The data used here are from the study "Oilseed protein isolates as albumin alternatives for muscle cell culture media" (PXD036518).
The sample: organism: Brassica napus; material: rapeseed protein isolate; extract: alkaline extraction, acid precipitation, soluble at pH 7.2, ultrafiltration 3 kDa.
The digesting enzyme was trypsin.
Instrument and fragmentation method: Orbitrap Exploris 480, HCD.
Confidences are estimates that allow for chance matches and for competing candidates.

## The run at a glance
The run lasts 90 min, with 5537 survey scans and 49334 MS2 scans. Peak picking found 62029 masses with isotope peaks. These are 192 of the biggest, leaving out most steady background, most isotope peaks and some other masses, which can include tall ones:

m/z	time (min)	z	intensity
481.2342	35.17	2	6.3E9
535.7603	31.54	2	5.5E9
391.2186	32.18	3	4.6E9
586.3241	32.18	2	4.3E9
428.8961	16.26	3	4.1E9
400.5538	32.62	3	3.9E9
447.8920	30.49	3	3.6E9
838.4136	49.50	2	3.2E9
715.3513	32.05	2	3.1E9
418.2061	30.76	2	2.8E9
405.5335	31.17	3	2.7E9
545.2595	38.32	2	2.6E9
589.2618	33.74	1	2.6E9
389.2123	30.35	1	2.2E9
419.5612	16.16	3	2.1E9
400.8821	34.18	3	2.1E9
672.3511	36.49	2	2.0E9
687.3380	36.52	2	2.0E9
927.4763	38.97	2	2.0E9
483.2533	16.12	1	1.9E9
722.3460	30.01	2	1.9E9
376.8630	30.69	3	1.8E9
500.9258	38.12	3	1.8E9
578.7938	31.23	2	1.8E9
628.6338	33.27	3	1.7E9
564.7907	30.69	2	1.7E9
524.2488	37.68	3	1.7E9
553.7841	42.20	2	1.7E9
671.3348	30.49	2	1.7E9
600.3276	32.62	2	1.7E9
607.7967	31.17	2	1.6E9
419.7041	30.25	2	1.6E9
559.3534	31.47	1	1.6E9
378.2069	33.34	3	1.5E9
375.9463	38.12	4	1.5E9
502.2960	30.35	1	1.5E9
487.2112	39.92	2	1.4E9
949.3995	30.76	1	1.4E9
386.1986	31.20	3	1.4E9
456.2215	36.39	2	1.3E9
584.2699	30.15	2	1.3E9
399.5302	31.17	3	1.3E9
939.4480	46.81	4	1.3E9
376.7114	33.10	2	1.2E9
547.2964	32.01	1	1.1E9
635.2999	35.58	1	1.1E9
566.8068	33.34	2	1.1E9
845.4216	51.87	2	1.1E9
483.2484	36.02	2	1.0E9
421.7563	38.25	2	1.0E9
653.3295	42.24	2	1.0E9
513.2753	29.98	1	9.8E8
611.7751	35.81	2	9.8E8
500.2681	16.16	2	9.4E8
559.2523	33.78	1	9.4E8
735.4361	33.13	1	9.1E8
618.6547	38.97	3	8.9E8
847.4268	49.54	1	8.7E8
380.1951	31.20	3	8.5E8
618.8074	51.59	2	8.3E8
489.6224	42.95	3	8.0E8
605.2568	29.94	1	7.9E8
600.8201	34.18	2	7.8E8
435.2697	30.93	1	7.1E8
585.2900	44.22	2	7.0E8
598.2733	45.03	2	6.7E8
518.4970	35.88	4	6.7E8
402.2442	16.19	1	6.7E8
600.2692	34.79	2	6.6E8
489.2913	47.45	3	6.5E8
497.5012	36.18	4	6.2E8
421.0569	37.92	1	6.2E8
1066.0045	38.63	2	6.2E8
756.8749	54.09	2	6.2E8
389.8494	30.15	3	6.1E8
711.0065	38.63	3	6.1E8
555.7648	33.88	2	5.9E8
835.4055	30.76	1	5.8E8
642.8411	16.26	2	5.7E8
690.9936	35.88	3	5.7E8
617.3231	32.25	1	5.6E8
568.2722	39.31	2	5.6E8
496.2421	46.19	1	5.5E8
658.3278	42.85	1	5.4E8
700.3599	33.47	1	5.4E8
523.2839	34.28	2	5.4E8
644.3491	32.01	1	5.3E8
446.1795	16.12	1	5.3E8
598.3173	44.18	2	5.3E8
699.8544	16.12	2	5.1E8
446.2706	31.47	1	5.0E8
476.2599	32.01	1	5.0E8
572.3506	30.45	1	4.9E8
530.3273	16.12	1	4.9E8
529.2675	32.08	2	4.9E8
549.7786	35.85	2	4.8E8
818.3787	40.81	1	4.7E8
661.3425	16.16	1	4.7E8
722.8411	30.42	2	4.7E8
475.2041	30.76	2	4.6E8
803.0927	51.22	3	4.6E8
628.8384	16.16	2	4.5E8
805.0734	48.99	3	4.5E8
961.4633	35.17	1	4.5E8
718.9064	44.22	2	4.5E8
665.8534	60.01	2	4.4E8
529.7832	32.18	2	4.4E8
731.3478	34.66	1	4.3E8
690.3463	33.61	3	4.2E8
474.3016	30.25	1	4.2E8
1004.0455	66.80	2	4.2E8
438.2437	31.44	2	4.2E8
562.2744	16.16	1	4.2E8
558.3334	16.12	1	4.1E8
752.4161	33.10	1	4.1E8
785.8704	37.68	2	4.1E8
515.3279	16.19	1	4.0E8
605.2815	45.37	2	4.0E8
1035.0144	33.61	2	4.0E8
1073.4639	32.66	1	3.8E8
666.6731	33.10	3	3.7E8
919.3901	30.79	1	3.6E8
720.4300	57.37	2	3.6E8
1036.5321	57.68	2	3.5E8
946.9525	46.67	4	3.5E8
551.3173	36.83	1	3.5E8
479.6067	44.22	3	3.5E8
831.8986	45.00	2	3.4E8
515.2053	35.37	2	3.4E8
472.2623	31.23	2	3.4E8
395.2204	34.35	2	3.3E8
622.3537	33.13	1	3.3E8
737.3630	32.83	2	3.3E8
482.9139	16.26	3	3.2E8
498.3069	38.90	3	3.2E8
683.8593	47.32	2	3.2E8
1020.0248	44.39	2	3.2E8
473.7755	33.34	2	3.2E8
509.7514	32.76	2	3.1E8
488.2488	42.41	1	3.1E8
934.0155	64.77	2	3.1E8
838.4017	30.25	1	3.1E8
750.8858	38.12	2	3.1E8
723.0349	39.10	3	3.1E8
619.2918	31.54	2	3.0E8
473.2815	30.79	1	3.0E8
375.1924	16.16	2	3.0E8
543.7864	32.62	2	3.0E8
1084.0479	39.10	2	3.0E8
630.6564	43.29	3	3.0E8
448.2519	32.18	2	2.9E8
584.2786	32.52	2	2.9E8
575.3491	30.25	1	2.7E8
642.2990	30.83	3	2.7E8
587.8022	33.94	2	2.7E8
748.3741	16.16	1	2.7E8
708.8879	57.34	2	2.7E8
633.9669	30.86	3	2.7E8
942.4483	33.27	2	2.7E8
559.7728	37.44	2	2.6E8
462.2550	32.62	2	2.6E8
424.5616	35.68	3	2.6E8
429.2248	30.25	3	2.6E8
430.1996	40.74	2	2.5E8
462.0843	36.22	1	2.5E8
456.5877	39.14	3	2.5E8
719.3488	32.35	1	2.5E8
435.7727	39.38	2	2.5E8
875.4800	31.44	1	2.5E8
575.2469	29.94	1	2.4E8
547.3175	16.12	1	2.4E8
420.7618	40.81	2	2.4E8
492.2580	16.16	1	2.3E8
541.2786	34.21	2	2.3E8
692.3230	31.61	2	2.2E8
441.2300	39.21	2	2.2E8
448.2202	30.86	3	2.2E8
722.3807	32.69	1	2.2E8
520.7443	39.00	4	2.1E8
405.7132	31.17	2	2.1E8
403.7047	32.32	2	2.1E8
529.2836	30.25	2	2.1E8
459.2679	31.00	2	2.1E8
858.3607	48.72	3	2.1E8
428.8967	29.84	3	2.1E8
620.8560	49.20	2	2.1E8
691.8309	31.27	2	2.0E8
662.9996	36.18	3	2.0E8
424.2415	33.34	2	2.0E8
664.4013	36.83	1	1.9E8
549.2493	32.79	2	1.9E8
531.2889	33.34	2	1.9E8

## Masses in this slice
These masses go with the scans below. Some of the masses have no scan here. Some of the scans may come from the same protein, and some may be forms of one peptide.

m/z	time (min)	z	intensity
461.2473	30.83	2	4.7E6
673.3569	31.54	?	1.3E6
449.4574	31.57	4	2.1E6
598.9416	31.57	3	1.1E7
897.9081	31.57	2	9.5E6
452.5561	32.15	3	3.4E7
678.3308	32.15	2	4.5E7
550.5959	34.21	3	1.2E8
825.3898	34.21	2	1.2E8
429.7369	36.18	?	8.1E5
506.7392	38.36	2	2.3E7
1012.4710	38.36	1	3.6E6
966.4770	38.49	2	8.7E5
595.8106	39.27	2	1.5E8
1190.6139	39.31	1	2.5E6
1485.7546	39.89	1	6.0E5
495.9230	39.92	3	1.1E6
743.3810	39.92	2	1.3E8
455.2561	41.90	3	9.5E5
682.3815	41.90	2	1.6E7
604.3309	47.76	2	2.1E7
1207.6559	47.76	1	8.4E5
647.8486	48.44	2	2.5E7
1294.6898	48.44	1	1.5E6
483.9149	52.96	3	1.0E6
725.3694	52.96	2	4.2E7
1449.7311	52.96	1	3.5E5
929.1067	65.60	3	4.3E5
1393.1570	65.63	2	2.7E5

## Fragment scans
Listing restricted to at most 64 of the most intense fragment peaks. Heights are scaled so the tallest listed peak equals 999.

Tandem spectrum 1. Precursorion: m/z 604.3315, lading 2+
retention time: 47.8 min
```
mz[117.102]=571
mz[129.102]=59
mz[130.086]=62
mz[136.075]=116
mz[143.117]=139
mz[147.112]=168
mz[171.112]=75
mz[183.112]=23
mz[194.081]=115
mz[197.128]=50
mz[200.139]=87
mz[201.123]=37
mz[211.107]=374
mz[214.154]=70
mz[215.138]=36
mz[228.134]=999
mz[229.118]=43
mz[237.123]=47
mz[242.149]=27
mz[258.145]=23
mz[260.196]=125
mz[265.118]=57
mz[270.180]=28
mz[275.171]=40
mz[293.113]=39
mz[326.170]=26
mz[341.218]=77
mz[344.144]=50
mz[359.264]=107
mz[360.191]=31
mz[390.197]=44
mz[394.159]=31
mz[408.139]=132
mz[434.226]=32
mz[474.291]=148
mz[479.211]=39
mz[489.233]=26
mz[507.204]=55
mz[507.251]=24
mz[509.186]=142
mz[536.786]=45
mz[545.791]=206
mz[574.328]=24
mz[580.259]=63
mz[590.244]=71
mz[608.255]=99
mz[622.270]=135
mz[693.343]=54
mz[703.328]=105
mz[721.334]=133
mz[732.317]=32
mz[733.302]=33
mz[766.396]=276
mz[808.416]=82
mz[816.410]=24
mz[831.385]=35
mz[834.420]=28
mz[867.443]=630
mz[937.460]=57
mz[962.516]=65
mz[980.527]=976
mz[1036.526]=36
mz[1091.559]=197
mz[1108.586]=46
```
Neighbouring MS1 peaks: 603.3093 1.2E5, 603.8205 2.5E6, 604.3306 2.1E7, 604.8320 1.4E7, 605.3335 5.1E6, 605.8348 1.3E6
Fragment ions:
- y1 +K, 147.112
- y2 +I, 260.196
- y3 +V, 359.264
- y4 +D, 474.291
- y6 +YE, 766.396
- y7 +T, 867.443
- y7++, 434.226
- y8 +L, 980.527
- y9 +Q, 1108.586
- b2 +VQ, 228.134
- b3 +L, 341.218
- y1-H2O, 129.102
- y1-NH3, 130.086
- y8-H2O, 962.516
- y9-NH3, 1091.559
- y9-H2O++, 545.791
- b2-NH3, 211.107
- b7-H2O, 831.385
- a2, 200.139
- int LT-H2O, 197.128
- int QL-CO, 214.154
- int LT, 215.138
- int TY-CO, 237.123
- int QL, 242.149
- int TY, 265.118
- int YE, 293.113
- int EDV, 344.144
- int TYE, 394.159
- int YED, 408.139
- int YEDV, 507.204
- int TYED, 509.186
- imm(Y), 136.075
Interpretation: VQLTYEDVIK - 0.99
Probable co-eluting peptide: GIVESFAIDQK [z=2] - b2 171.112, b3 270.180, y2 275.171, y3 390.197, y7 808.416, y8 937.460, y9 1036.526

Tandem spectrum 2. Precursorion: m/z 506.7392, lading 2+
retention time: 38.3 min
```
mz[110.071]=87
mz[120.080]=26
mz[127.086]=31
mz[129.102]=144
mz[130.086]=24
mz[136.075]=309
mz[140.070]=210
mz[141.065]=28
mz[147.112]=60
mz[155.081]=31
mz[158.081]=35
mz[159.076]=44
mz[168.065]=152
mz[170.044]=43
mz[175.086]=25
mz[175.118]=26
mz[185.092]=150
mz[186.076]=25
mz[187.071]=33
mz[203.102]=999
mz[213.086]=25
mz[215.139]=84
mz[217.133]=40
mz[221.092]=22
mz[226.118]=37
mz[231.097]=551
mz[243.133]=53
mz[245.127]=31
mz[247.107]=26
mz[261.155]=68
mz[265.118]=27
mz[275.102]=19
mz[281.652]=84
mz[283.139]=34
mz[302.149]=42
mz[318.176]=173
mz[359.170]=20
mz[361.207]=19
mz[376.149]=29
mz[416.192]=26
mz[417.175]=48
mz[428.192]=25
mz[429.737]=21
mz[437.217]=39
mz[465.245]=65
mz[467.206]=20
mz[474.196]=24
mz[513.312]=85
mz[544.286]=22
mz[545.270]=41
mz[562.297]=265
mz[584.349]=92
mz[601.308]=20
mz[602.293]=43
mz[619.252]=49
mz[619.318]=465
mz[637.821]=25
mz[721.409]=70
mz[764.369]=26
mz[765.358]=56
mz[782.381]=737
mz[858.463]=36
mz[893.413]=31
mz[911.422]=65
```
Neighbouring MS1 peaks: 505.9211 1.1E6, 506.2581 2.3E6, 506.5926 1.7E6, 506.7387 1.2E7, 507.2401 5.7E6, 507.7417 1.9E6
Fragment ions:
- y1 +K, 147.112
- y2 +N, 261.155
- y3 +G, 318.176
- y4 +F, 465.245
- y5 +P, 562.297
- y5++, 281.652
- y6 +G, 619.318
- y7 +Y, 782.381
- y8 +E, 911.422
- b2 +TE, 231.097
- y1-H2O, 129.102
- y1-NH3, 130.086
- y5-NH3, 545.270
- y6-NH3, 602.293
- y7-NH3, 765.358
- y8-H2O, 893.413
- b2-H2O, 213.086
- b3-H2O, 376.149
- a2, 203.102
- int GP-CO, 127.086
- int GP, 155.081
- int PF-CO, 217.133
- int YG, 221.092
- int PF, 245.127
- int GPF, 302.149
- int GPFG, 359.170
- int PFGN, 416.192
- imm(F), 120.080
- imm(Y), 136.075
Interpretation: TEYGPFGNK - 0.99

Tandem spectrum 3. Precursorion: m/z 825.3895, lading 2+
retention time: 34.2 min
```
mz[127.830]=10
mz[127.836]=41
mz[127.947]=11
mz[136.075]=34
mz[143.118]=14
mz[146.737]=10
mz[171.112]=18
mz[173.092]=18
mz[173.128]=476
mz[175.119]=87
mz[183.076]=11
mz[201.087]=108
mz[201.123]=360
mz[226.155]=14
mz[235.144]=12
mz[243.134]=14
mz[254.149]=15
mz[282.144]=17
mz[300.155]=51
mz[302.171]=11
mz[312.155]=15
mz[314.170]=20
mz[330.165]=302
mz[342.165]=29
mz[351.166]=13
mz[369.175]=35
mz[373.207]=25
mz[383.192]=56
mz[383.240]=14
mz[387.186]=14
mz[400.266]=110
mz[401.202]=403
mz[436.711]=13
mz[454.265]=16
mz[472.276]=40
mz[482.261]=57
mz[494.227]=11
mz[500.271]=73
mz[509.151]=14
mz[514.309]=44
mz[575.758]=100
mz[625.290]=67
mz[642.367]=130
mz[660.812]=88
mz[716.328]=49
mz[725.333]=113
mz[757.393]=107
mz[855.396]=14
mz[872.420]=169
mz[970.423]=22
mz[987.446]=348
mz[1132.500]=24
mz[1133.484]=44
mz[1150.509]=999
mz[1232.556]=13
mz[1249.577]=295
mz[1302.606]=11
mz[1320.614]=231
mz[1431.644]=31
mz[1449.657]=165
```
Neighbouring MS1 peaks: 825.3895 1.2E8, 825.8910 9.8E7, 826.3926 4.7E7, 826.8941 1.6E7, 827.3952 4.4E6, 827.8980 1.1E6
Fragment ions:
- y1 +R, 175.119
- y3 +PK, 400.266
- y4 +N, 514.309
- y5 +Q, 642.367
- y6 +D, 757.393
- y7 +D, 872.420
- y7++, 436.711
- y8 +D, 987.446
- y8++, 494.227
- y9 +Y, 1150.509
- y9++, 575.758
- y10 +V, 1249.577
- y10++, 625.290
- y11 +A, 1320.614
- y11++, 660.812
- y12 +E, 1449.657
- y12++, 725.333
- b2 +SI, 201.123
- b3 +E, 330.165
- b4 +A, 401.202
- b5 +V, 500.271
- y3-NH3, 383.240
- y7-NH3, 855.396
- y8-NH3, 970.423
- y9-H2O, 1132.500
- y9-NH3, 1133.484
- y10-NH3, 1232.556
- y11-H2O, 1302.606
- y12-H2O, 1431.644
- y12-H2O++, 716.328
- b3-H2O, 312.155
- b4-H2O, 383.192
- b5-H2O, 482.261
- a2, 173.128
- a3, 302.171
- a4, 373.207
- a5, 472.276
- int AV-CO, 143.118
- int AV, 171.112
- int EA-CO, 173.092
- int EA-H2O, 183.076
- int EA, 201.087
- int PK, 226.155
- int IE, 243.134
- int EAV-H2O, 282.144
- int EAV, 300.155
- int IEA, 314.170
- int YDDD, 509.151
- imm(Y), 136.075
Interpretation: SIEAVYDDDQNPKR - 0.99

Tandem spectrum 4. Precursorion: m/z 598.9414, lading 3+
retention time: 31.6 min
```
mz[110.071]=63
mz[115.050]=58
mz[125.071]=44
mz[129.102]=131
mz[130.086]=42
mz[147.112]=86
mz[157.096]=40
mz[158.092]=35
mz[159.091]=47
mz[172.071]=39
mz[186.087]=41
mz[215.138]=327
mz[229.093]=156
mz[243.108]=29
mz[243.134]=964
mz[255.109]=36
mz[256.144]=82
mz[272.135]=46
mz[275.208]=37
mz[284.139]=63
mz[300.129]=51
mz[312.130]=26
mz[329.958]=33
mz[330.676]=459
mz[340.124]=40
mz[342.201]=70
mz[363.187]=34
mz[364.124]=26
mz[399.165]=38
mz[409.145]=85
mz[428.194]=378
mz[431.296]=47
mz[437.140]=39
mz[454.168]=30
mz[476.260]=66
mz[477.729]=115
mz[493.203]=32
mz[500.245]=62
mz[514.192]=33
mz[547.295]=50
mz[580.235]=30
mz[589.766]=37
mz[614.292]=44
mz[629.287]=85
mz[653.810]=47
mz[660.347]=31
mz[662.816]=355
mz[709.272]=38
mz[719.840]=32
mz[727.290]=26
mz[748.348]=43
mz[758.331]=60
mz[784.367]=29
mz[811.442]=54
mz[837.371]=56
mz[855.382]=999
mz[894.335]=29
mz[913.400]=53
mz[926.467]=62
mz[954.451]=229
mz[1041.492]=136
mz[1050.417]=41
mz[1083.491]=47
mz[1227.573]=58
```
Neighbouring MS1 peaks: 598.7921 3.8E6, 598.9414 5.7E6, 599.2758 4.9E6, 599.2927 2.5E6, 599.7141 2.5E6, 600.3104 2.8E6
Fragment ions:
- y1 +K, 147.112
- y2 +K, 275.208
- y4 +GV, 431.296
- y8, 811.442
- y9 +D, 926.467
- y10 +D, 1041.492
- y11 +W, 1227.573
- y11++, 614.292
- y12++ +P, 662.816
- y13++ +N, 719.840
- y14++ +G, 748.348
- b2 +GG, 115.050
- b3 +N, 229.093
- b4 +A, 300.129
- y1-H2O, 129.102
- y1-NH3, 130.086
- y12-H2O++, 653.810
- b5-NH3, 340.124
- b6-NH3, 454.168
- a4, 272.135
- int GNA, 243.108
- int PWD, 399.165
- int PWDD, 514.192
- imm(H), 110.071
- imm(W), 159.091
Interpretation: GGNAGNPWDDGAHDGVKK - 0.99

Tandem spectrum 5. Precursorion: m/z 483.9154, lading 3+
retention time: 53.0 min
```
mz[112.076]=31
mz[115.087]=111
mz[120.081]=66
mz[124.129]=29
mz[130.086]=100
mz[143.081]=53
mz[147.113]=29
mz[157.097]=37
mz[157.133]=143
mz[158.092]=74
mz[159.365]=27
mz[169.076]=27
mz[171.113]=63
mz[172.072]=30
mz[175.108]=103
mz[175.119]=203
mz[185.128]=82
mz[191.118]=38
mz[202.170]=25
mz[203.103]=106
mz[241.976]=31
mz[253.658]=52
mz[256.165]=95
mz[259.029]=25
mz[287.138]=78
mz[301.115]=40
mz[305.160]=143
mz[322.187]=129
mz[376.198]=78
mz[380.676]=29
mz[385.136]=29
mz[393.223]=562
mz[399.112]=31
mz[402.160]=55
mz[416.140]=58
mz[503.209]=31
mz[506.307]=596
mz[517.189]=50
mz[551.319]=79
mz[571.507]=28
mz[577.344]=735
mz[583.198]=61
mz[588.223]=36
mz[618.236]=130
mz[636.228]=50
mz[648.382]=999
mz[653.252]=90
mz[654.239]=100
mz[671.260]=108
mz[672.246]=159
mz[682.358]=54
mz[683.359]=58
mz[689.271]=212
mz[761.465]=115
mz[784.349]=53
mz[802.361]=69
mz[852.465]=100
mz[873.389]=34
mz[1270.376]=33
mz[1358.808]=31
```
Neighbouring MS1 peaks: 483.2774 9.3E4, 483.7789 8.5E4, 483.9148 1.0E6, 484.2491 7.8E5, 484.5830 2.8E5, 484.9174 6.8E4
Fragment ions:
- y1 +R, 175.119
- y2 +F, 322.187
- y3 +A, 393.223
- y4 +L, 506.307
- y4++, 253.658
- y5 +A, 577.344
- y6 +A, 648.382
- y7 +I, 761.465
- b2 +TT, 203.103
- b5 +GNE, 503.209
- b6 +D, 618.236
- b7 +A, 689.271
- b8 +I, 802.361
- b9 +A, 873.389
- y1-NH3, 158.092
- y2-NH3, 305.160
- y3-NH3, 376.198
- b7-H2O, 671.260
- b7-NH3, 672.246
- b8-H2O, 784.349
- a2, 175.108
- int AA-CO, 115.087
- int AA, 143.081
- int AI-CO, 157.133
- int GN, 172.072
- int AI, 185.128
- int AIA, 256.165
- int GNE, 301.115
- int TGNE, 402.160
- int GNED, 416.140
- imm(F), 120.081
Interpretation: TTGNEDAIAALAFR - 0.99

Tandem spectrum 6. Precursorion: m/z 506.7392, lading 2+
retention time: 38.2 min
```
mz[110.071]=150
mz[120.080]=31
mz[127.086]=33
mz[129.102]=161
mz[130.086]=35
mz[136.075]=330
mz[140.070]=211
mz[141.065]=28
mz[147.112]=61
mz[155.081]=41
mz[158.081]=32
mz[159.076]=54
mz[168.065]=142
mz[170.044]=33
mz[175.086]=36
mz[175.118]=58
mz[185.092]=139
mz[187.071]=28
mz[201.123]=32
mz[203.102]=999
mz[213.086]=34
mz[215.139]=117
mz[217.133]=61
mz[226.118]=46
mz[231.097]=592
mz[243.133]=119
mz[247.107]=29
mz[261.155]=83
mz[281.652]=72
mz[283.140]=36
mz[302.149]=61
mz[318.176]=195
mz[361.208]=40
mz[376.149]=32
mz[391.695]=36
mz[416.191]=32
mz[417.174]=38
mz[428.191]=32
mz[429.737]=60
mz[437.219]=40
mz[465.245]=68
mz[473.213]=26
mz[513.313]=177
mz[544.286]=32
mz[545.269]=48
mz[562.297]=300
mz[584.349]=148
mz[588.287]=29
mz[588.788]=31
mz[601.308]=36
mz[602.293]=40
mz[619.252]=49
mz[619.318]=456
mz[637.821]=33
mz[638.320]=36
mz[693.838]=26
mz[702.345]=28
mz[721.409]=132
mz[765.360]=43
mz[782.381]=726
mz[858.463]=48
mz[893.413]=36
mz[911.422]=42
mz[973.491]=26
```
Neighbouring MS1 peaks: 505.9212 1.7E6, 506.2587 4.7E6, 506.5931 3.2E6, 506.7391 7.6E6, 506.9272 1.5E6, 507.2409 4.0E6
The same precursor as scan 2 and at about the same time. Recurring here: scan 2's y2, y3, y4, y5, y5++, y6, y7 and y8.
Fragment ions:
- y1 +K, 147.112
- y2 +N, 261.155
- y3 +G, 318.176
- y4 +F, 465.245
- y5 +P, 562.297
- y5++, 281.652
- y6 +G, 619.318
- y7 +Y, 782.381
- y7++, 391.695
- y8 +E, 911.422
- b2 +TE, 231.097
- y1-H2O, 129.102
- y1-NH3, 130.086
- y5-NH3, 545.269
- y6-NH3, 602.293
- y7-NH3, 765.360
- y8-H2O, 893.413
- b2-H2O, 213.086
- b3-H2O, 376.149
- a2, 203.102
- int GP-CO, 127.086
- int GP, 155.081
- int GPF, 302.149
- int PFGN, 416.191
- imm(F), 120.080
- imm(Y), 136.075
Interpretation: TEYGPFGNK - 0.99

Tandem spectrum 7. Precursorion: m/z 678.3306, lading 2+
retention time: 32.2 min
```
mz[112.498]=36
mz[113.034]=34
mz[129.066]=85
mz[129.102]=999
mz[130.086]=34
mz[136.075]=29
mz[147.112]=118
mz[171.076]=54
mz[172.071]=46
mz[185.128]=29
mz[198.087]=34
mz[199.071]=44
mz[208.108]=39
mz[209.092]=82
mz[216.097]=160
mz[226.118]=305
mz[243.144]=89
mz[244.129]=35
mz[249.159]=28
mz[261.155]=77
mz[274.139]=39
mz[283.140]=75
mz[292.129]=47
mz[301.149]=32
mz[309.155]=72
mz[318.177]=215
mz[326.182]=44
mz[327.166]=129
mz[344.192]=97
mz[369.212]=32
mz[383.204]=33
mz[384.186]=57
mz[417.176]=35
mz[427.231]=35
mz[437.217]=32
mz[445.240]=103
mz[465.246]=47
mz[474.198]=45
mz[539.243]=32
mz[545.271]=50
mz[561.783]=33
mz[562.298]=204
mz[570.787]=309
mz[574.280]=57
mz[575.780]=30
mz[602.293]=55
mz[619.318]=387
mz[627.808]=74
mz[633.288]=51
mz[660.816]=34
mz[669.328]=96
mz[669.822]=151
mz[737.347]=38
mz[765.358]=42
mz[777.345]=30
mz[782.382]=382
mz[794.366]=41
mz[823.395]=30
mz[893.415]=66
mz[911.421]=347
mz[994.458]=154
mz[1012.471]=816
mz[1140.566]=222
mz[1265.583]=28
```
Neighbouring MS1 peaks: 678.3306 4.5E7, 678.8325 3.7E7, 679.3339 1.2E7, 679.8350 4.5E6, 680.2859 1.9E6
Relative to scan 2, this peptide measures about 343.18 Da heavier. Shared peaks include that scan's y1, y2, y3, y4, y5, y6, y7 and y8. Moved by the same mass: that scan's b2 to 574.280 (b5 here).
Fragment ions:
- y1 +K, 147.112
- y2 +N, 261.155
- y3 +G, 318.177
- y4 +F, 465.246
- y5 +P, 562.298
- y6 +G, 619.318
- y7 +Y, 782.382
- y8 +E, 911.421
- y9 +T, 1012.471
- y10 +K, 1140.566
- y10++, 570.787
- y11++ +N, 627.808
- b2 +TN, 216.097
- b3 +K, 344.192
- b4 +T, 445.240
- b5 +E, 574.280
- b6 +Y, 737.347
- b7 +G, 794.366
- y1-H2O, 129.102
- y1-NH3, 130.086
- y2-H2O, 243.144
- y2-NH3, 244.129
- y3-NH3, 301.149
- y5-NH3, 545.271
- y6-NH3, 602.293
- y7-NH3, 765.358
- y8-H2O, 893.415
- y9-H2O, 994.458
- y10-H2O++, 561.783
- b2-H2O, 198.087
- b2-NH3, 199.071
- b3-H2O, 326.182
- b3-NH3, 327.166
- b4-H2O, 427.231
- b7-NH3, 777.345
- prec-H2O++, 669.328
- prec-NH3++, 669.822
- int GN, 172.071
- imm(Y), 136.075
Interpretation: TNKTEYGPFGNK - 0.99

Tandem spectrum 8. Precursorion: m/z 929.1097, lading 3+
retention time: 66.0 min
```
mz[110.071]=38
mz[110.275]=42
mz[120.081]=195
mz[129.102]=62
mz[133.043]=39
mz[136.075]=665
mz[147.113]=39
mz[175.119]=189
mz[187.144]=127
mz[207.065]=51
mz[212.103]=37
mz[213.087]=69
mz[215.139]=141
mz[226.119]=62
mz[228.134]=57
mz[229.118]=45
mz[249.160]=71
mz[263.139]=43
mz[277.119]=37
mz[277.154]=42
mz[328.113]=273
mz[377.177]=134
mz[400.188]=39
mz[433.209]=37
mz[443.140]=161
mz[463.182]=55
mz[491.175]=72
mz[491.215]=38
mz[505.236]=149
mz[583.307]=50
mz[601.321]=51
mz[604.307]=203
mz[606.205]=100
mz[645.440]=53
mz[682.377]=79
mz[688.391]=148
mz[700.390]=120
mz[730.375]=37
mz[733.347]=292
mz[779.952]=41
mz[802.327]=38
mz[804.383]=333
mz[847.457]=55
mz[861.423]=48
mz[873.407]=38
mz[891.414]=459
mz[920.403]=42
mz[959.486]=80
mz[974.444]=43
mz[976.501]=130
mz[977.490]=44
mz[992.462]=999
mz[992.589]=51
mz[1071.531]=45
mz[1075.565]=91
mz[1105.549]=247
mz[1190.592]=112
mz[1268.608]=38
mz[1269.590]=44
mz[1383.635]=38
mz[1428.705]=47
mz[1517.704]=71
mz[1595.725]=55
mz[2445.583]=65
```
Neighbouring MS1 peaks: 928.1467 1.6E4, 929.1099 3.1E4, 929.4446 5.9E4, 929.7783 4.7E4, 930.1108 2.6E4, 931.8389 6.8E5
Fragment ions:
- y1 +R, 175.119
- y3 +SD, 377.177
- y4 +Q, 505.236
- y5 +V, 604.307
- y6 +E, 733.347
- y7 +A, 804.383
- y8 +S, 891.414
- y9 +T, 992.462
- y10 +I, 1105.549
- y11 +Y, 1268.608
- y12 +D, 1383.635
- y14 +PD, 1595.725
- b2 +TL, 215.139
- b6, 601.321
- b7 +V, 700.390
- b8 +F, 847.457
- b9 +E, 976.501
- b10 +V, 1075.565
- b11 +D, 1190.592
- b14 +PDD, 1517.704
- y8-H2O, 873.407
- y9-H2O, 974.444
- b6-H2O, 583.307
- b7-H2O, 682.377
- a2, 187.144
- int DP, 213.087
- int VQ, 228.134
- int EV, 229.118
- int YI-CO, 249.160
- int FE, 277.119
- int YI, 277.154
- int DPD, 328.113
- int DPDD, 443.140
- int PDDY, 491.175
- int FEVD, 491.215
- imm(F), 120.081
- imm(Y), 136.075
Interpretation: TLLGSEVFEVDPDDYITSAEVQSDR - 0.99

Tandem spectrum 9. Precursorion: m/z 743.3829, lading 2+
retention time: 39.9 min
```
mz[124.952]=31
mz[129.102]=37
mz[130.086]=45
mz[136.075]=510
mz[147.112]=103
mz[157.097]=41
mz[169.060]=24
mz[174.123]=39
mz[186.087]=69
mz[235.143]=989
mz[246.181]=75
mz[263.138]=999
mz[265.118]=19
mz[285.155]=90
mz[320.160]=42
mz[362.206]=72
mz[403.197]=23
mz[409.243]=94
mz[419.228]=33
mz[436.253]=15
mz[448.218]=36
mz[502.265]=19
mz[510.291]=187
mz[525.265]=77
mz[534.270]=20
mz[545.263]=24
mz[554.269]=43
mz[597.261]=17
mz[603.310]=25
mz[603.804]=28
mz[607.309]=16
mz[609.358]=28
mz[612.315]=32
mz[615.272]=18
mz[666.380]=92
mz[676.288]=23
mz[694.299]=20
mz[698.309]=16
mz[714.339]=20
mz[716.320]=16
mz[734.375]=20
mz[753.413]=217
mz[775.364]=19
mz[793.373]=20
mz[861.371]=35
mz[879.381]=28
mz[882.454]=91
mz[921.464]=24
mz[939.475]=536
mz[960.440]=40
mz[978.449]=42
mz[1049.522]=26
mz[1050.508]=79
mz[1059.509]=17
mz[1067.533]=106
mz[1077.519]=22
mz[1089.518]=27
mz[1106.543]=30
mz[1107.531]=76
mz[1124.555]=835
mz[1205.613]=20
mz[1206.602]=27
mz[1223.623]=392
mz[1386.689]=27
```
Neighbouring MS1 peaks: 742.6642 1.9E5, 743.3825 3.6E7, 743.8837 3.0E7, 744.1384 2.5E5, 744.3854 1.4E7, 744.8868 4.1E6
Fragment ions:
- y1 +K, 147.112
- y2 +V, 246.181
- y3 +Y, 409.243
- y4 +T, 510.291
- y5 +V, 609.358
- y6 +G, 666.380
- y7 +S, 753.413
- y8 +E, 882.454
- y9 +G, 939.475
- y10 +Q, 1067.533
- y10++, 534.270
- y11 +G, 1124.555
- y12 +V, 1223.623
- y12++, 612.315
- y13 +Y, 1386.689
- b2 +VY, 263.138
- b3 +V, 362.206
- b4 +G, 419.228
- b11, 1077.519
- y1-H2O, 129.102
- y1-NH3, 130.086
- y9-H2O, 921.464
- y10-H2O, 1049.522
- y10-NH3, 1050.508
- y10-H2O++, 525.265
- y11-H2O, 1106.543
- y11-NH3, 1107.531
- y11-NH3++, 554.269
- y12-H2O, 1205.613
- y12-NH3, 1206.602
- y12-H2O++, 603.310
- y12-NH3++, 603.804
- b7-NH3, 716.320
- b11-H2O, 1059.509
- a2, 235.143
- prec-H2O++, 734.375
- int VG, 157.097
- int GQ, 186.087
- int TY, 265.118
- int VGQ, 285.155
- int YVG, 320.160
- int YVGQ, 448.218
- imm(Y), 136.075
Interpretation: VYVGQGESGVTYVK - 0.99

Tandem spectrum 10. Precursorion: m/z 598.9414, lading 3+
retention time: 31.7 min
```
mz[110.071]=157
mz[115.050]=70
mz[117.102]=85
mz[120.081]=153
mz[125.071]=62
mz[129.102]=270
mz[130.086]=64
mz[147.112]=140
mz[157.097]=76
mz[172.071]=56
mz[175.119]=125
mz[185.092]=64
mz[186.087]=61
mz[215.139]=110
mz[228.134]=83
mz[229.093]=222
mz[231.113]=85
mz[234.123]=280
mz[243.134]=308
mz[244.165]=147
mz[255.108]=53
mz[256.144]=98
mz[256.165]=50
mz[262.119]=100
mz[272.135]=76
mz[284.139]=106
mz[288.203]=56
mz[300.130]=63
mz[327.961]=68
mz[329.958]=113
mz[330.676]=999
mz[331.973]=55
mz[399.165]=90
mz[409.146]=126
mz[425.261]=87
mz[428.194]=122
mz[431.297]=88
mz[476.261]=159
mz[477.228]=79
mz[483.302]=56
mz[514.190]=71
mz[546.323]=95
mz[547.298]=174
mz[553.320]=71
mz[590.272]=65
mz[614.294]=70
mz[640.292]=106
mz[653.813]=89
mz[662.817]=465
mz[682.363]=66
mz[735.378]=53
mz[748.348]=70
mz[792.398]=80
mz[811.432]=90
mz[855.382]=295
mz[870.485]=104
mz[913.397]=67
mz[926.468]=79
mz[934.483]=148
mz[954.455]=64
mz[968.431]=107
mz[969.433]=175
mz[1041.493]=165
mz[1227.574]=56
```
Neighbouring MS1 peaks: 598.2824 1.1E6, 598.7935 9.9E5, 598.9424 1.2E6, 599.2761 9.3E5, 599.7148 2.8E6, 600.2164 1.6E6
The same precursor as scan 4 and at about the same time. Shared peaks include scan 4's y1, y4, y9, y10, y11, y11++, y12++ and y14++.
Fragment ions:
- y1 +K, 147.112
- y4 +GVK, 431.297
- y5 +D, 546.323
- y9, 926.468
- y10 +D, 1041.493
- y11 +W, 1227.574
- y11++, 614.294
- y12++ +P, 662.817
- y14++ +GN, 748.348
- b2 +GG, 115.050
- b3 +N, 229.093
- b4 +A, 300.130
- y1-H2O, 129.102
- y1-NH3, 130.086
- y12-H2O++, 653.813
- a4, 272.135
- int PWD, 399.165
- int PWDD, 514.190
- imm(H), 110.071
Interpretation: GGNAGNPWDDGAHDGVKK - 0.99

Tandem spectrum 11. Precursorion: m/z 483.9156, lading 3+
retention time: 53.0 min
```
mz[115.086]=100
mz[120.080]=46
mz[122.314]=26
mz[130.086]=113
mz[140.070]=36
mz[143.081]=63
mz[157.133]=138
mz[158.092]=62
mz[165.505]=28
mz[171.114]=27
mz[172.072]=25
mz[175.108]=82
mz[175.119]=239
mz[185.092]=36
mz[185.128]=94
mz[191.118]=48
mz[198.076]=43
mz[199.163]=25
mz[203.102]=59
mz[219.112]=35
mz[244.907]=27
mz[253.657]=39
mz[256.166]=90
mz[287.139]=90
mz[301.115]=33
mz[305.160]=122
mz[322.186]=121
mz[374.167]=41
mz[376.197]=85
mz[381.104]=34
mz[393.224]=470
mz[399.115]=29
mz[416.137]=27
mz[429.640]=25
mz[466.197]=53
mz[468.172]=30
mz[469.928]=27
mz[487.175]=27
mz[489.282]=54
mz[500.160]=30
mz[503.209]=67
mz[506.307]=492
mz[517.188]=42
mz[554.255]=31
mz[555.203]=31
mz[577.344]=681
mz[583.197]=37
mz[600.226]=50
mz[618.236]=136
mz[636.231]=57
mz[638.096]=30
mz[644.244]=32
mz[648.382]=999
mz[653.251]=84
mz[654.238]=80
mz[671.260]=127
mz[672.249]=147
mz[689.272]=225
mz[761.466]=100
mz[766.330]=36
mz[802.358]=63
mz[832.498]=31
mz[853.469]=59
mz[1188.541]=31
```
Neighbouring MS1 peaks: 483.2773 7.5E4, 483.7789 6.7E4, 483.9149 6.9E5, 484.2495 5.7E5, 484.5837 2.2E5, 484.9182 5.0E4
The same precursor as scan 5 and at about the same time. Recurring here: that scan's y1, y2, y3, y4, y4++, y5, y6 and y7.
Fragment ions:
- y1 +R, 175.119
- y2 +F, 322.186
- y3 +A, 393.224
- y4 +L, 506.307
- y4++, 253.657
- y5 +A, 577.344
- y6 +A, 648.382
- y7 +I, 761.466
- y8 +A, 832.498
- b2 +TT, 203.102
- b4 +GN, 374.167
- b5 +E, 503.209
- b6 +D, 618.236
- b7 +A, 689.272
- b8 +I, 802.358
- y1-NH3, 158.092
- y2-NH3, 305.160
- y3-NH3, 376.197
- y4-NH3, 489.282
- b2-H2O, 185.092
- b6-H2O, 600.226
- b7-H2O, 671.260
- b7-NH3, 672.249
- a2, 175.108
- int AA-CO, 115.086
- int AA, 143.081
- int AI-CO, 157.133
- int GN, 172.072
- int AI, 185.128
- int AF-CO, 191.118
- int AF, 219.112
- int AIA, 256.166
- int GNE, 301.115
- int GNED, 416.137
- imm(F), 120.080
Interpretation: TTGNEDAIAALAFR - 0.99

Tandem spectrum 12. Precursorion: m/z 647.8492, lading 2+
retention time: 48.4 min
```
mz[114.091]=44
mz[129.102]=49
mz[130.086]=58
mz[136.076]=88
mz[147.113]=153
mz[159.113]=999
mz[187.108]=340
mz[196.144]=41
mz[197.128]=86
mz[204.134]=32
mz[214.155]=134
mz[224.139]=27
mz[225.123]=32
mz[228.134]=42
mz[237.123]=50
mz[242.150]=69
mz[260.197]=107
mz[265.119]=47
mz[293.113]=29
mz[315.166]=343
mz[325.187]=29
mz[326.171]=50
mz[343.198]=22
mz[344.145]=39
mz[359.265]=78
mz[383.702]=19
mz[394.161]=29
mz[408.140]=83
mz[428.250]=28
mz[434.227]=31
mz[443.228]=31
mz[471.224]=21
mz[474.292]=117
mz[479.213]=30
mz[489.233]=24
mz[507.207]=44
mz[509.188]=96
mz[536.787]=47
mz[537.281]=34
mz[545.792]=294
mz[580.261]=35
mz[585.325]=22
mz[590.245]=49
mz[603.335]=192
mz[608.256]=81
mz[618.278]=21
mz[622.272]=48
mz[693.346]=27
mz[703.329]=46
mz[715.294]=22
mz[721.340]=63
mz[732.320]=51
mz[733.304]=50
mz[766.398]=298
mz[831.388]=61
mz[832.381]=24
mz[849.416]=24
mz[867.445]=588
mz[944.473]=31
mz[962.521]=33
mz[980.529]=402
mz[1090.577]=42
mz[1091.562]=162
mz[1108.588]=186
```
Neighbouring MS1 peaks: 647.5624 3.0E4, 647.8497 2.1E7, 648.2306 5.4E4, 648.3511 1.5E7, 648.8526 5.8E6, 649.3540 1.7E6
Against scan 1, this peptide measures about 87.04 Da heavier. Shared peaks include scan 1's y2, y3, y4, y6, y7, y7++, y8 and y9. Moved by the same mass: scan 1's b2 to 315.166 (b3 here), b3 to 428.250 (b4 here).
Fragment ions:
- y1 +K, 147.113
- y2 +I, 260.197
- y3 +V, 359.265
- y4 +D, 474.292
- y5 +E, 603.335
- y6 +Y, 766.398
- y6++, 383.702
- y7 +T, 867.445
- y7++, 434.227
- y8 +L, 980.529
- y9 +Q, 1108.588
- b2 +SV, 187.108
- b3 +Q, 315.166
- b4 +L, 428.250
- y1-H2O, 129.102
- y1-NH3, 130.086
- y5-H2O, 585.325
- y8-H2O, 962.521
- y9-H2O, 1090.577
- y9-NH3, 1091.562
- y9-H2O++, 545.792
- a2, 159.113
- int QL-CO, 214.155
- int VQ, 228.134
- int TY-CO, 237.123
- int QL, 242.150
- int TY, 265.119
- int YE, 293.113
- int QLT-H2O, 325.187
- int QLT, 343.198
- int EDV, 344.145
- int TYE, 394.161
- int YED, 408.140
- int YEDV, 507.207
- int TYED, 509.188
- imm(Y), 136.076
Interpretation: SVQLTYEDVIK - 0.99

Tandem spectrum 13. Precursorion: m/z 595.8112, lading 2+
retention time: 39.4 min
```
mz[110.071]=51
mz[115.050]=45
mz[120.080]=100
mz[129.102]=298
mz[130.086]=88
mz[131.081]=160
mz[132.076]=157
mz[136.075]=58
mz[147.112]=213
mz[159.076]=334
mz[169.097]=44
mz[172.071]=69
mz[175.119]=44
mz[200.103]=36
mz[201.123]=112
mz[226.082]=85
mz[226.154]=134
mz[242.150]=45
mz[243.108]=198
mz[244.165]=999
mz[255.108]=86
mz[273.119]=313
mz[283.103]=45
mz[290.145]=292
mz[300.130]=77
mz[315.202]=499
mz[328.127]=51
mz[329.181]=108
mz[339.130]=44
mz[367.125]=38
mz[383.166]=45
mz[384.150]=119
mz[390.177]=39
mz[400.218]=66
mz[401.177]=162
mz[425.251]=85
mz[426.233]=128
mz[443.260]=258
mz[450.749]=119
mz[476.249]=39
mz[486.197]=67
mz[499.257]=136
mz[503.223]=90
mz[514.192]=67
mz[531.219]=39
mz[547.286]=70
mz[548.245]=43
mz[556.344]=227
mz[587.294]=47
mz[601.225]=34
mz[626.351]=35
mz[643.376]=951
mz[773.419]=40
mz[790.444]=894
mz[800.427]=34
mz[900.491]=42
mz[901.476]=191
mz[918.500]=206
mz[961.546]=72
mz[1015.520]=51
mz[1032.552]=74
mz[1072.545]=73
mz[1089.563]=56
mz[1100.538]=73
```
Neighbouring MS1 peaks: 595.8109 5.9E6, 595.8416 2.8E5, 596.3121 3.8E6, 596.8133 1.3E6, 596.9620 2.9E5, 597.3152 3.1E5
Fragment ions:
- y1 +K, 147.112
- y2 +P, 244.165
- y3 +A, 315.202
- y4 +Q, 443.260
- y5 +I, 556.344
- y6 +S, 643.376
- y7 +F, 790.444
- y8 +Q, 918.500
- y9 +N, 1032.552
- y10 +G, 1089.563
- b2 +TG, 159.076
- b3 +N, 273.119
- b4 +Q, 401.177
- b5 +F, 548.245
- y1-H2O, 129.102
- y1-NH3, 130.086
- y2-H2O, 226.154
- y4-H2O, 425.251
- y4-NH3, 426.233
- y6-NH3, 626.351
- y7-NH3, 773.419
- y8-H2O, 900.491
- y8-NH3, 901.476
- y8-H2O++, 450.749
- y9-NH3, 1015.520
- y10-NH3, 1072.545
- b3-H2O, 255.108
- b4-H2O, 383.166
- b4-NH3, 384.150
- b5-NH3, 531.219
- a2, 131.081
- prec-NH3++, 587.294
- int AP, 169.097
- int GN, 172.071
- int QA, 200.103
- int SI, 201.123
- int IQ, 242.150
- int NQ, 243.108
- int GNQ, 300.130
- int SIQ, 329.181
- int NQF, 390.177
- int SIQA, 400.218
- int QFSI, 476.249
- imm(F), 120.080
Interpretation: TGNQFSIQAPK - 0.99

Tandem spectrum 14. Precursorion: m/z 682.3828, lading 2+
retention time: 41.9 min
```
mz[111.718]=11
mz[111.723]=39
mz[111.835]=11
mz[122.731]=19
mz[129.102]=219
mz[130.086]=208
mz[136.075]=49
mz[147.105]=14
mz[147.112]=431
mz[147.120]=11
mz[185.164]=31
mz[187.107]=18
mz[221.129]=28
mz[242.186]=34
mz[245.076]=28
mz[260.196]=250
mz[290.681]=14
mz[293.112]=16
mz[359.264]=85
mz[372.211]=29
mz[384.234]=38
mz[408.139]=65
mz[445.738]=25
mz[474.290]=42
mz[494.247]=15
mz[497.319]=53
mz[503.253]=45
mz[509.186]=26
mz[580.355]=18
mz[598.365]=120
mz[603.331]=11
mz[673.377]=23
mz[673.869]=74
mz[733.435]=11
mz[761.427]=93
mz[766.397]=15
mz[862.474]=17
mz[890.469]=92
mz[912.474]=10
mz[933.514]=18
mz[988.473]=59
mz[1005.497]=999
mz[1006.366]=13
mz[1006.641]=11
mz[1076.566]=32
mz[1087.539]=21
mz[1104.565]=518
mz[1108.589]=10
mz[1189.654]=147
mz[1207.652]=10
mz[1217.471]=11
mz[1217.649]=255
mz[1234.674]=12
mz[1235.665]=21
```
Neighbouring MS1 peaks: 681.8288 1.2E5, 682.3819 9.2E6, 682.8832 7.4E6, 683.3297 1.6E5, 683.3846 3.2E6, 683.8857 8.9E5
Compared with scan 1, the neutral mass is about 156.10 Da heavier. Shared peaks include that scan's y1, y2, y3, y4, y6 and y9. Moved by the same mass: that scan's b2 to 384.234 (b3 here), b3 to 497.319 (b4 here).
Fragment ions:
- y1 +K, 147.112
- y2 +I, 260.196
- y3 +V, 359.264
- y4 +D, 474.290
- y5 +E, 603.331
- y6 +Y, 766.397
- y9 +QLT, 1108.589
- y10 +V, 1207.652
- b3 +RVQ, 384.234
- b4 +L, 497.319
- b5 +T, 598.365
- b6 +Y, 761.427
- b7 +E, 890.469
- b7++, 445.738
- b8 +D, 1005.497
- b8++, 503.253
- b9 +V, 1104.565
- b10 +I, 1217.649
- y1-H2O, 129.102
- y1-NH3, 130.086
- y2-H2O, 242.186
- b5-H2O, 580.355
- b5-H2O++, 290.681
- b6-H2O++, 372.211
- b8-NH3, 988.473
- b8-H2O++, 494.247
- b9-NH3, 1087.539
- a6, 733.435
- a7, 862.474
- a9, 1076.566
- a10, 1189.654
- prec-H2O++, 673.377
- prec-NH3++, 673.869
- int ED, 245.076
- int YE, 293.112
- int YED, 408.139
- int TYED, 509.186
- imm(Y), 136.075
Interpretation: RVQLTYEDVIK - 0.99

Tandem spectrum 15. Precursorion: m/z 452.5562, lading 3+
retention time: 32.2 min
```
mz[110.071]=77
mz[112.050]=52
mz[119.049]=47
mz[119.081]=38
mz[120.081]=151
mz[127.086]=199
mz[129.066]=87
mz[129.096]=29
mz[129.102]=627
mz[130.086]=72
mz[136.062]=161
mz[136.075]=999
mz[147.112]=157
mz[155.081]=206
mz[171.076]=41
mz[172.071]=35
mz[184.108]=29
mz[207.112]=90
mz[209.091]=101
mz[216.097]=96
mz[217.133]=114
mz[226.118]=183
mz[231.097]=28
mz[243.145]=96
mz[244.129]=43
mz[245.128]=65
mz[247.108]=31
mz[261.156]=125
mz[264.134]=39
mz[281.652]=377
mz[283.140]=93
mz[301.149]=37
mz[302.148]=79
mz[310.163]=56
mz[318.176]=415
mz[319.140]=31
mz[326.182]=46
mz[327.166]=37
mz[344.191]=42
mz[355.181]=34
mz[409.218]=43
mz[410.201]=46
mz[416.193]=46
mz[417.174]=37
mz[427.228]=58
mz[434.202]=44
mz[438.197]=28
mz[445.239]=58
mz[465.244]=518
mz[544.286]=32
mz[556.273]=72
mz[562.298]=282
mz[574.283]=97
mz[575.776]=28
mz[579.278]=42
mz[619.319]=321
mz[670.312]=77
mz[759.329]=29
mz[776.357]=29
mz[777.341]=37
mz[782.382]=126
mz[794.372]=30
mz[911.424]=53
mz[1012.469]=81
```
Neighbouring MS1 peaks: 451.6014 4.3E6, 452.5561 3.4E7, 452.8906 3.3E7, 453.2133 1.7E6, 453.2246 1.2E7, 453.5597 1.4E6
Same neutral mass as scan 7, in a different charge state and at about the same time. Shared peaks include scan 7's y2, y3, y4, y5, y6, y7, y8 and y9.
Fragment ions:
- y1 +K, 147.112
- y2 +N, 261.156
- y3 +G, 318.176
- y4 +F, 465.244
- y5 +P, 562.298
- y5++, 281.652
- y6 +G, 619.319
- y6++, 310.163
- y7 +Y, 782.382
- y8 +E, 911.424
- y9 +T, 1012.469
- b2 +TN, 216.097
- b3 +K, 344.191
- b4 +T, 445.239
- b5 +E, 574.283
- b7 +YG, 794.372
- y1-H2O, 129.102
- y1-NH3, 130.086
- y2-H2O, 243.145
- y2-NH3, 244.129
- y3-NH3, 301.149
- b3-H2O, 326.182
- b3-NH3, 327.166
- b4-H2O, 427.228
- b5-H2O, 556.273
- b7-H2O, 776.357
- b7-NH3, 777.341
- int GP-CO, 127.086
- int GP, 155.081
- int GN, 172.071
- int PF-CO, 217.133
- int TE, 231.097
- int PF, 245.128
- int GPF, 302.148
- int FGN, 319.140
- int PFGN, 416.193
- imm(F), 120.081
- imm(Y), 136.075
Interpretation: TNKTEYGPFGNK - 0.99

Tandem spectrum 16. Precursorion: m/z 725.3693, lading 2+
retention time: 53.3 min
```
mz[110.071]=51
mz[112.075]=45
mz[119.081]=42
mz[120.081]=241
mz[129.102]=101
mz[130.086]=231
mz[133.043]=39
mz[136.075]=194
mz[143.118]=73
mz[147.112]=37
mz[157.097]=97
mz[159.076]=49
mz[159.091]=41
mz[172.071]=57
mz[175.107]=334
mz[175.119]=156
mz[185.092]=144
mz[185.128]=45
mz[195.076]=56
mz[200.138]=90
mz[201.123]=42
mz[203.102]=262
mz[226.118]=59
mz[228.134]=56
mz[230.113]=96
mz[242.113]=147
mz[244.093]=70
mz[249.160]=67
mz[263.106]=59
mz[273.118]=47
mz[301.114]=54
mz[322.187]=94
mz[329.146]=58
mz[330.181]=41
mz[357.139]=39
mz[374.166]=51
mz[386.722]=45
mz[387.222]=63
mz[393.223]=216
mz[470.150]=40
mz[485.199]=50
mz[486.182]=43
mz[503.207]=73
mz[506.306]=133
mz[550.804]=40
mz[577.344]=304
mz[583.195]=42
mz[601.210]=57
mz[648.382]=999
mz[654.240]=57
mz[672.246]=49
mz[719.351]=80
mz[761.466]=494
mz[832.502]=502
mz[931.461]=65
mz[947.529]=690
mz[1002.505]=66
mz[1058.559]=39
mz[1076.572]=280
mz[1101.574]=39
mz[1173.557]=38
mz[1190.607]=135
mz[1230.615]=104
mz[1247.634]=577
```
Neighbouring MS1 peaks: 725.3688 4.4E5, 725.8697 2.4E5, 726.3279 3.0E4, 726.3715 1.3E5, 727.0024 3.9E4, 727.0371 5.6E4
Same neutral mass as scan 5, at another charge and at about the same time. Recurring here: scan 5's b5, y1, y2, y3, y4, y5, y6 and y7.
Fragment ions:
- y1 +R, 175.119
- y2 +F, 322.187
- y3 +A, 393.223
- y4 +L, 506.306
- y5 +A, 577.344
- y6 +A, 648.382
- y7 +I, 761.466
- y8 +A, 832.502
- y9 +D, 947.529
- y10 +E, 1076.572
- y11 +N, 1190.607
- y12 +G, 1247.634
- b2 +TT, 203.102
- b4 +GN, 374.166
- b5 +E, 503.207
- y10-H2O, 1058.559
- y12-NH3, 1230.615
- b2-H2O, 185.092
- b3-H2O, 242.113
- b4-NH3, 357.139
- b5-H2O, 485.199
- b5-NH3, 486.182
- b6-NH3, 601.210
- b7-NH3, 672.246
- a2, 175.107
- int TG, 159.076
- int GN, 172.071
- int AI, 185.128
- int NE, 244.093
- int TGN, 273.118
- int GNE, 301.114
- imm(F), 120.081
Interpretation: TTGNEDAIAALAFR - 0.99

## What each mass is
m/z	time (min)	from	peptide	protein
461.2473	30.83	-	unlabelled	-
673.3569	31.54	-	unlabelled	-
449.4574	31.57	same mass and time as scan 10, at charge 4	GGNAGNPWDDGAHDGVKK	a variant or close relative of Jacalin-type lectin domain-containing protein (A0ABQ8ENJ6)
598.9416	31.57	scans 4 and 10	GGNAGNPWDDGAHDGVKK	a variant or close relative of Jacalin-type lectin domain-containing protein (A0ABQ8ENJ6)
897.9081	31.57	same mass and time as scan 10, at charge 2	GGNAGNPWDDGAHDGVKK	a variant or close relative of Jacalin-type lectin domain-containing protein (A0ABQ8ENJ6)
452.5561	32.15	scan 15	TNKTEYGPFGNK	a variant or close relative of Jacalin-type lectin domain-containing protein (A0ABQ8ENJ6)
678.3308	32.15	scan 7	TNKTEYGPFGNK	a variant or close relative of Jacalin-type lectin domain-containing protein (A0ABQ8ENJ6)
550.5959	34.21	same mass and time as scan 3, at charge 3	SIEAVYDDDQNPKR	a variant or close relative of Jacalin-type lectin domain-containing protein (A0ABQ8ENJ6)
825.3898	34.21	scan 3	SIEAVYDDDQNPKR	a variant or close relative of Jacalin-type lectin domain-containing protein (A0ABQ8ENJ6)
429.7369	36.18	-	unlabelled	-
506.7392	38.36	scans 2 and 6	TEYGPFGNK	a variant or close relative of Jacalin-type lectin domain-containing protein (A0ABQ8ENJ6)
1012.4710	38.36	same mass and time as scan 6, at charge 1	TEYGPFGNK	a variant or close relative of Jacalin-type lectin domain-containing protein (A0ABQ8ENJ6)
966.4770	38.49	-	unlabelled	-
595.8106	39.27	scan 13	TGNQFSIQAPK	a variant or close relative of Jacalin-type lectin domain-containing protein (A0ABQ8ENJ6)
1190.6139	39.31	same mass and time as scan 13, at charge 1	TGNQFSIQAPK	a variant or close relative of Jacalin-type lectin domain-containing protein (A0ABQ8ENJ6)
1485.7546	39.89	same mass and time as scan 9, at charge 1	VYVGQGESGVTYVK	a variant or close relative of Jacalin-type lectin domain-containing protein (A0ABQ8ENJ6)
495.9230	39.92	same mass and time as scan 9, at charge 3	VYVGQGESGVTYVK	a variant or close relative of Jacalin-type lectin domain-containing protein (A0ABQ8ENJ6)
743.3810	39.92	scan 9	VYVGQGESGVTYVK	a variant or close relative of Jacalin-type lectin domain-containing protein (A0ABQ8ENJ6)
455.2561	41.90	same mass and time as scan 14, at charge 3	RVQLTYEDVIK	a variant or close relative of Jacalin-type lectin domain-containing protein (A0ABQ8ENJ6)
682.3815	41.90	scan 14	RVQLTYEDVIK	a variant or close relative of Jacalin-type lectin domain-containing protein (A0ABQ8ENJ6)
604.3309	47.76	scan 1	VQLTYEDVIK	a variant or close relative of Jacalin-type lectin domain-containing protein (A0ABQ8ENJ6)
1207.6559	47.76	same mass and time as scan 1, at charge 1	VQLTYEDVIK	a variant or close relative of Jacalin-type lectin domain-containing protein (A0ABQ8ENJ6)
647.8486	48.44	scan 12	SVQLTYEDVIK	a variant or close relative of Jacalin-type lectin domain-containing protein (A0ABQ8ENJ6)
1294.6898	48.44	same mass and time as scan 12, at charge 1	SVQLTYEDVIK	a variant or close relative of Jacalin-type lectin domain-containing protein (A0ABQ8ENJ6)
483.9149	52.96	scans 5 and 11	TTGNEDAIAALAFR	a variant or close relative of Jacalin-type lectin domain-containing protein (A0ABQ8ENJ6)
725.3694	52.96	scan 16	TTGNEDAIAALAFR	a variant or close relative of Jacalin-type lectin domain-containing protein (A0ABQ8ENJ6)
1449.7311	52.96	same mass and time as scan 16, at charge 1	TTGNEDAIAALAFR	a variant or close relative of Jacalin-type lectin domain-containing protein (A0ABQ8ENJ6)
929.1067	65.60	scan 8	TLLGSEVFEVDPDDYITSAEVQSDR	a variant or close relative of Jacalin-type lectin domain-containing protein (A0ABQ8ENJ6)
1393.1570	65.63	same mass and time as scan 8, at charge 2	TLLGSEVFEVDPDDYITSAEVQSDR	a variant or close relative of Jacalin-type lectin domain-containing protein (A0ABQ8ENJ6)

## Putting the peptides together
- Scans 1, 2, 3, 4, 5, 6, 7, 8, 9, 10, 11, 12, 13, 14, 15 and 16: 11 peptides of Jacalin-type lectin domain-containing protein (HID58_002894, A0ABQ8ENJ6) or of its close relatives.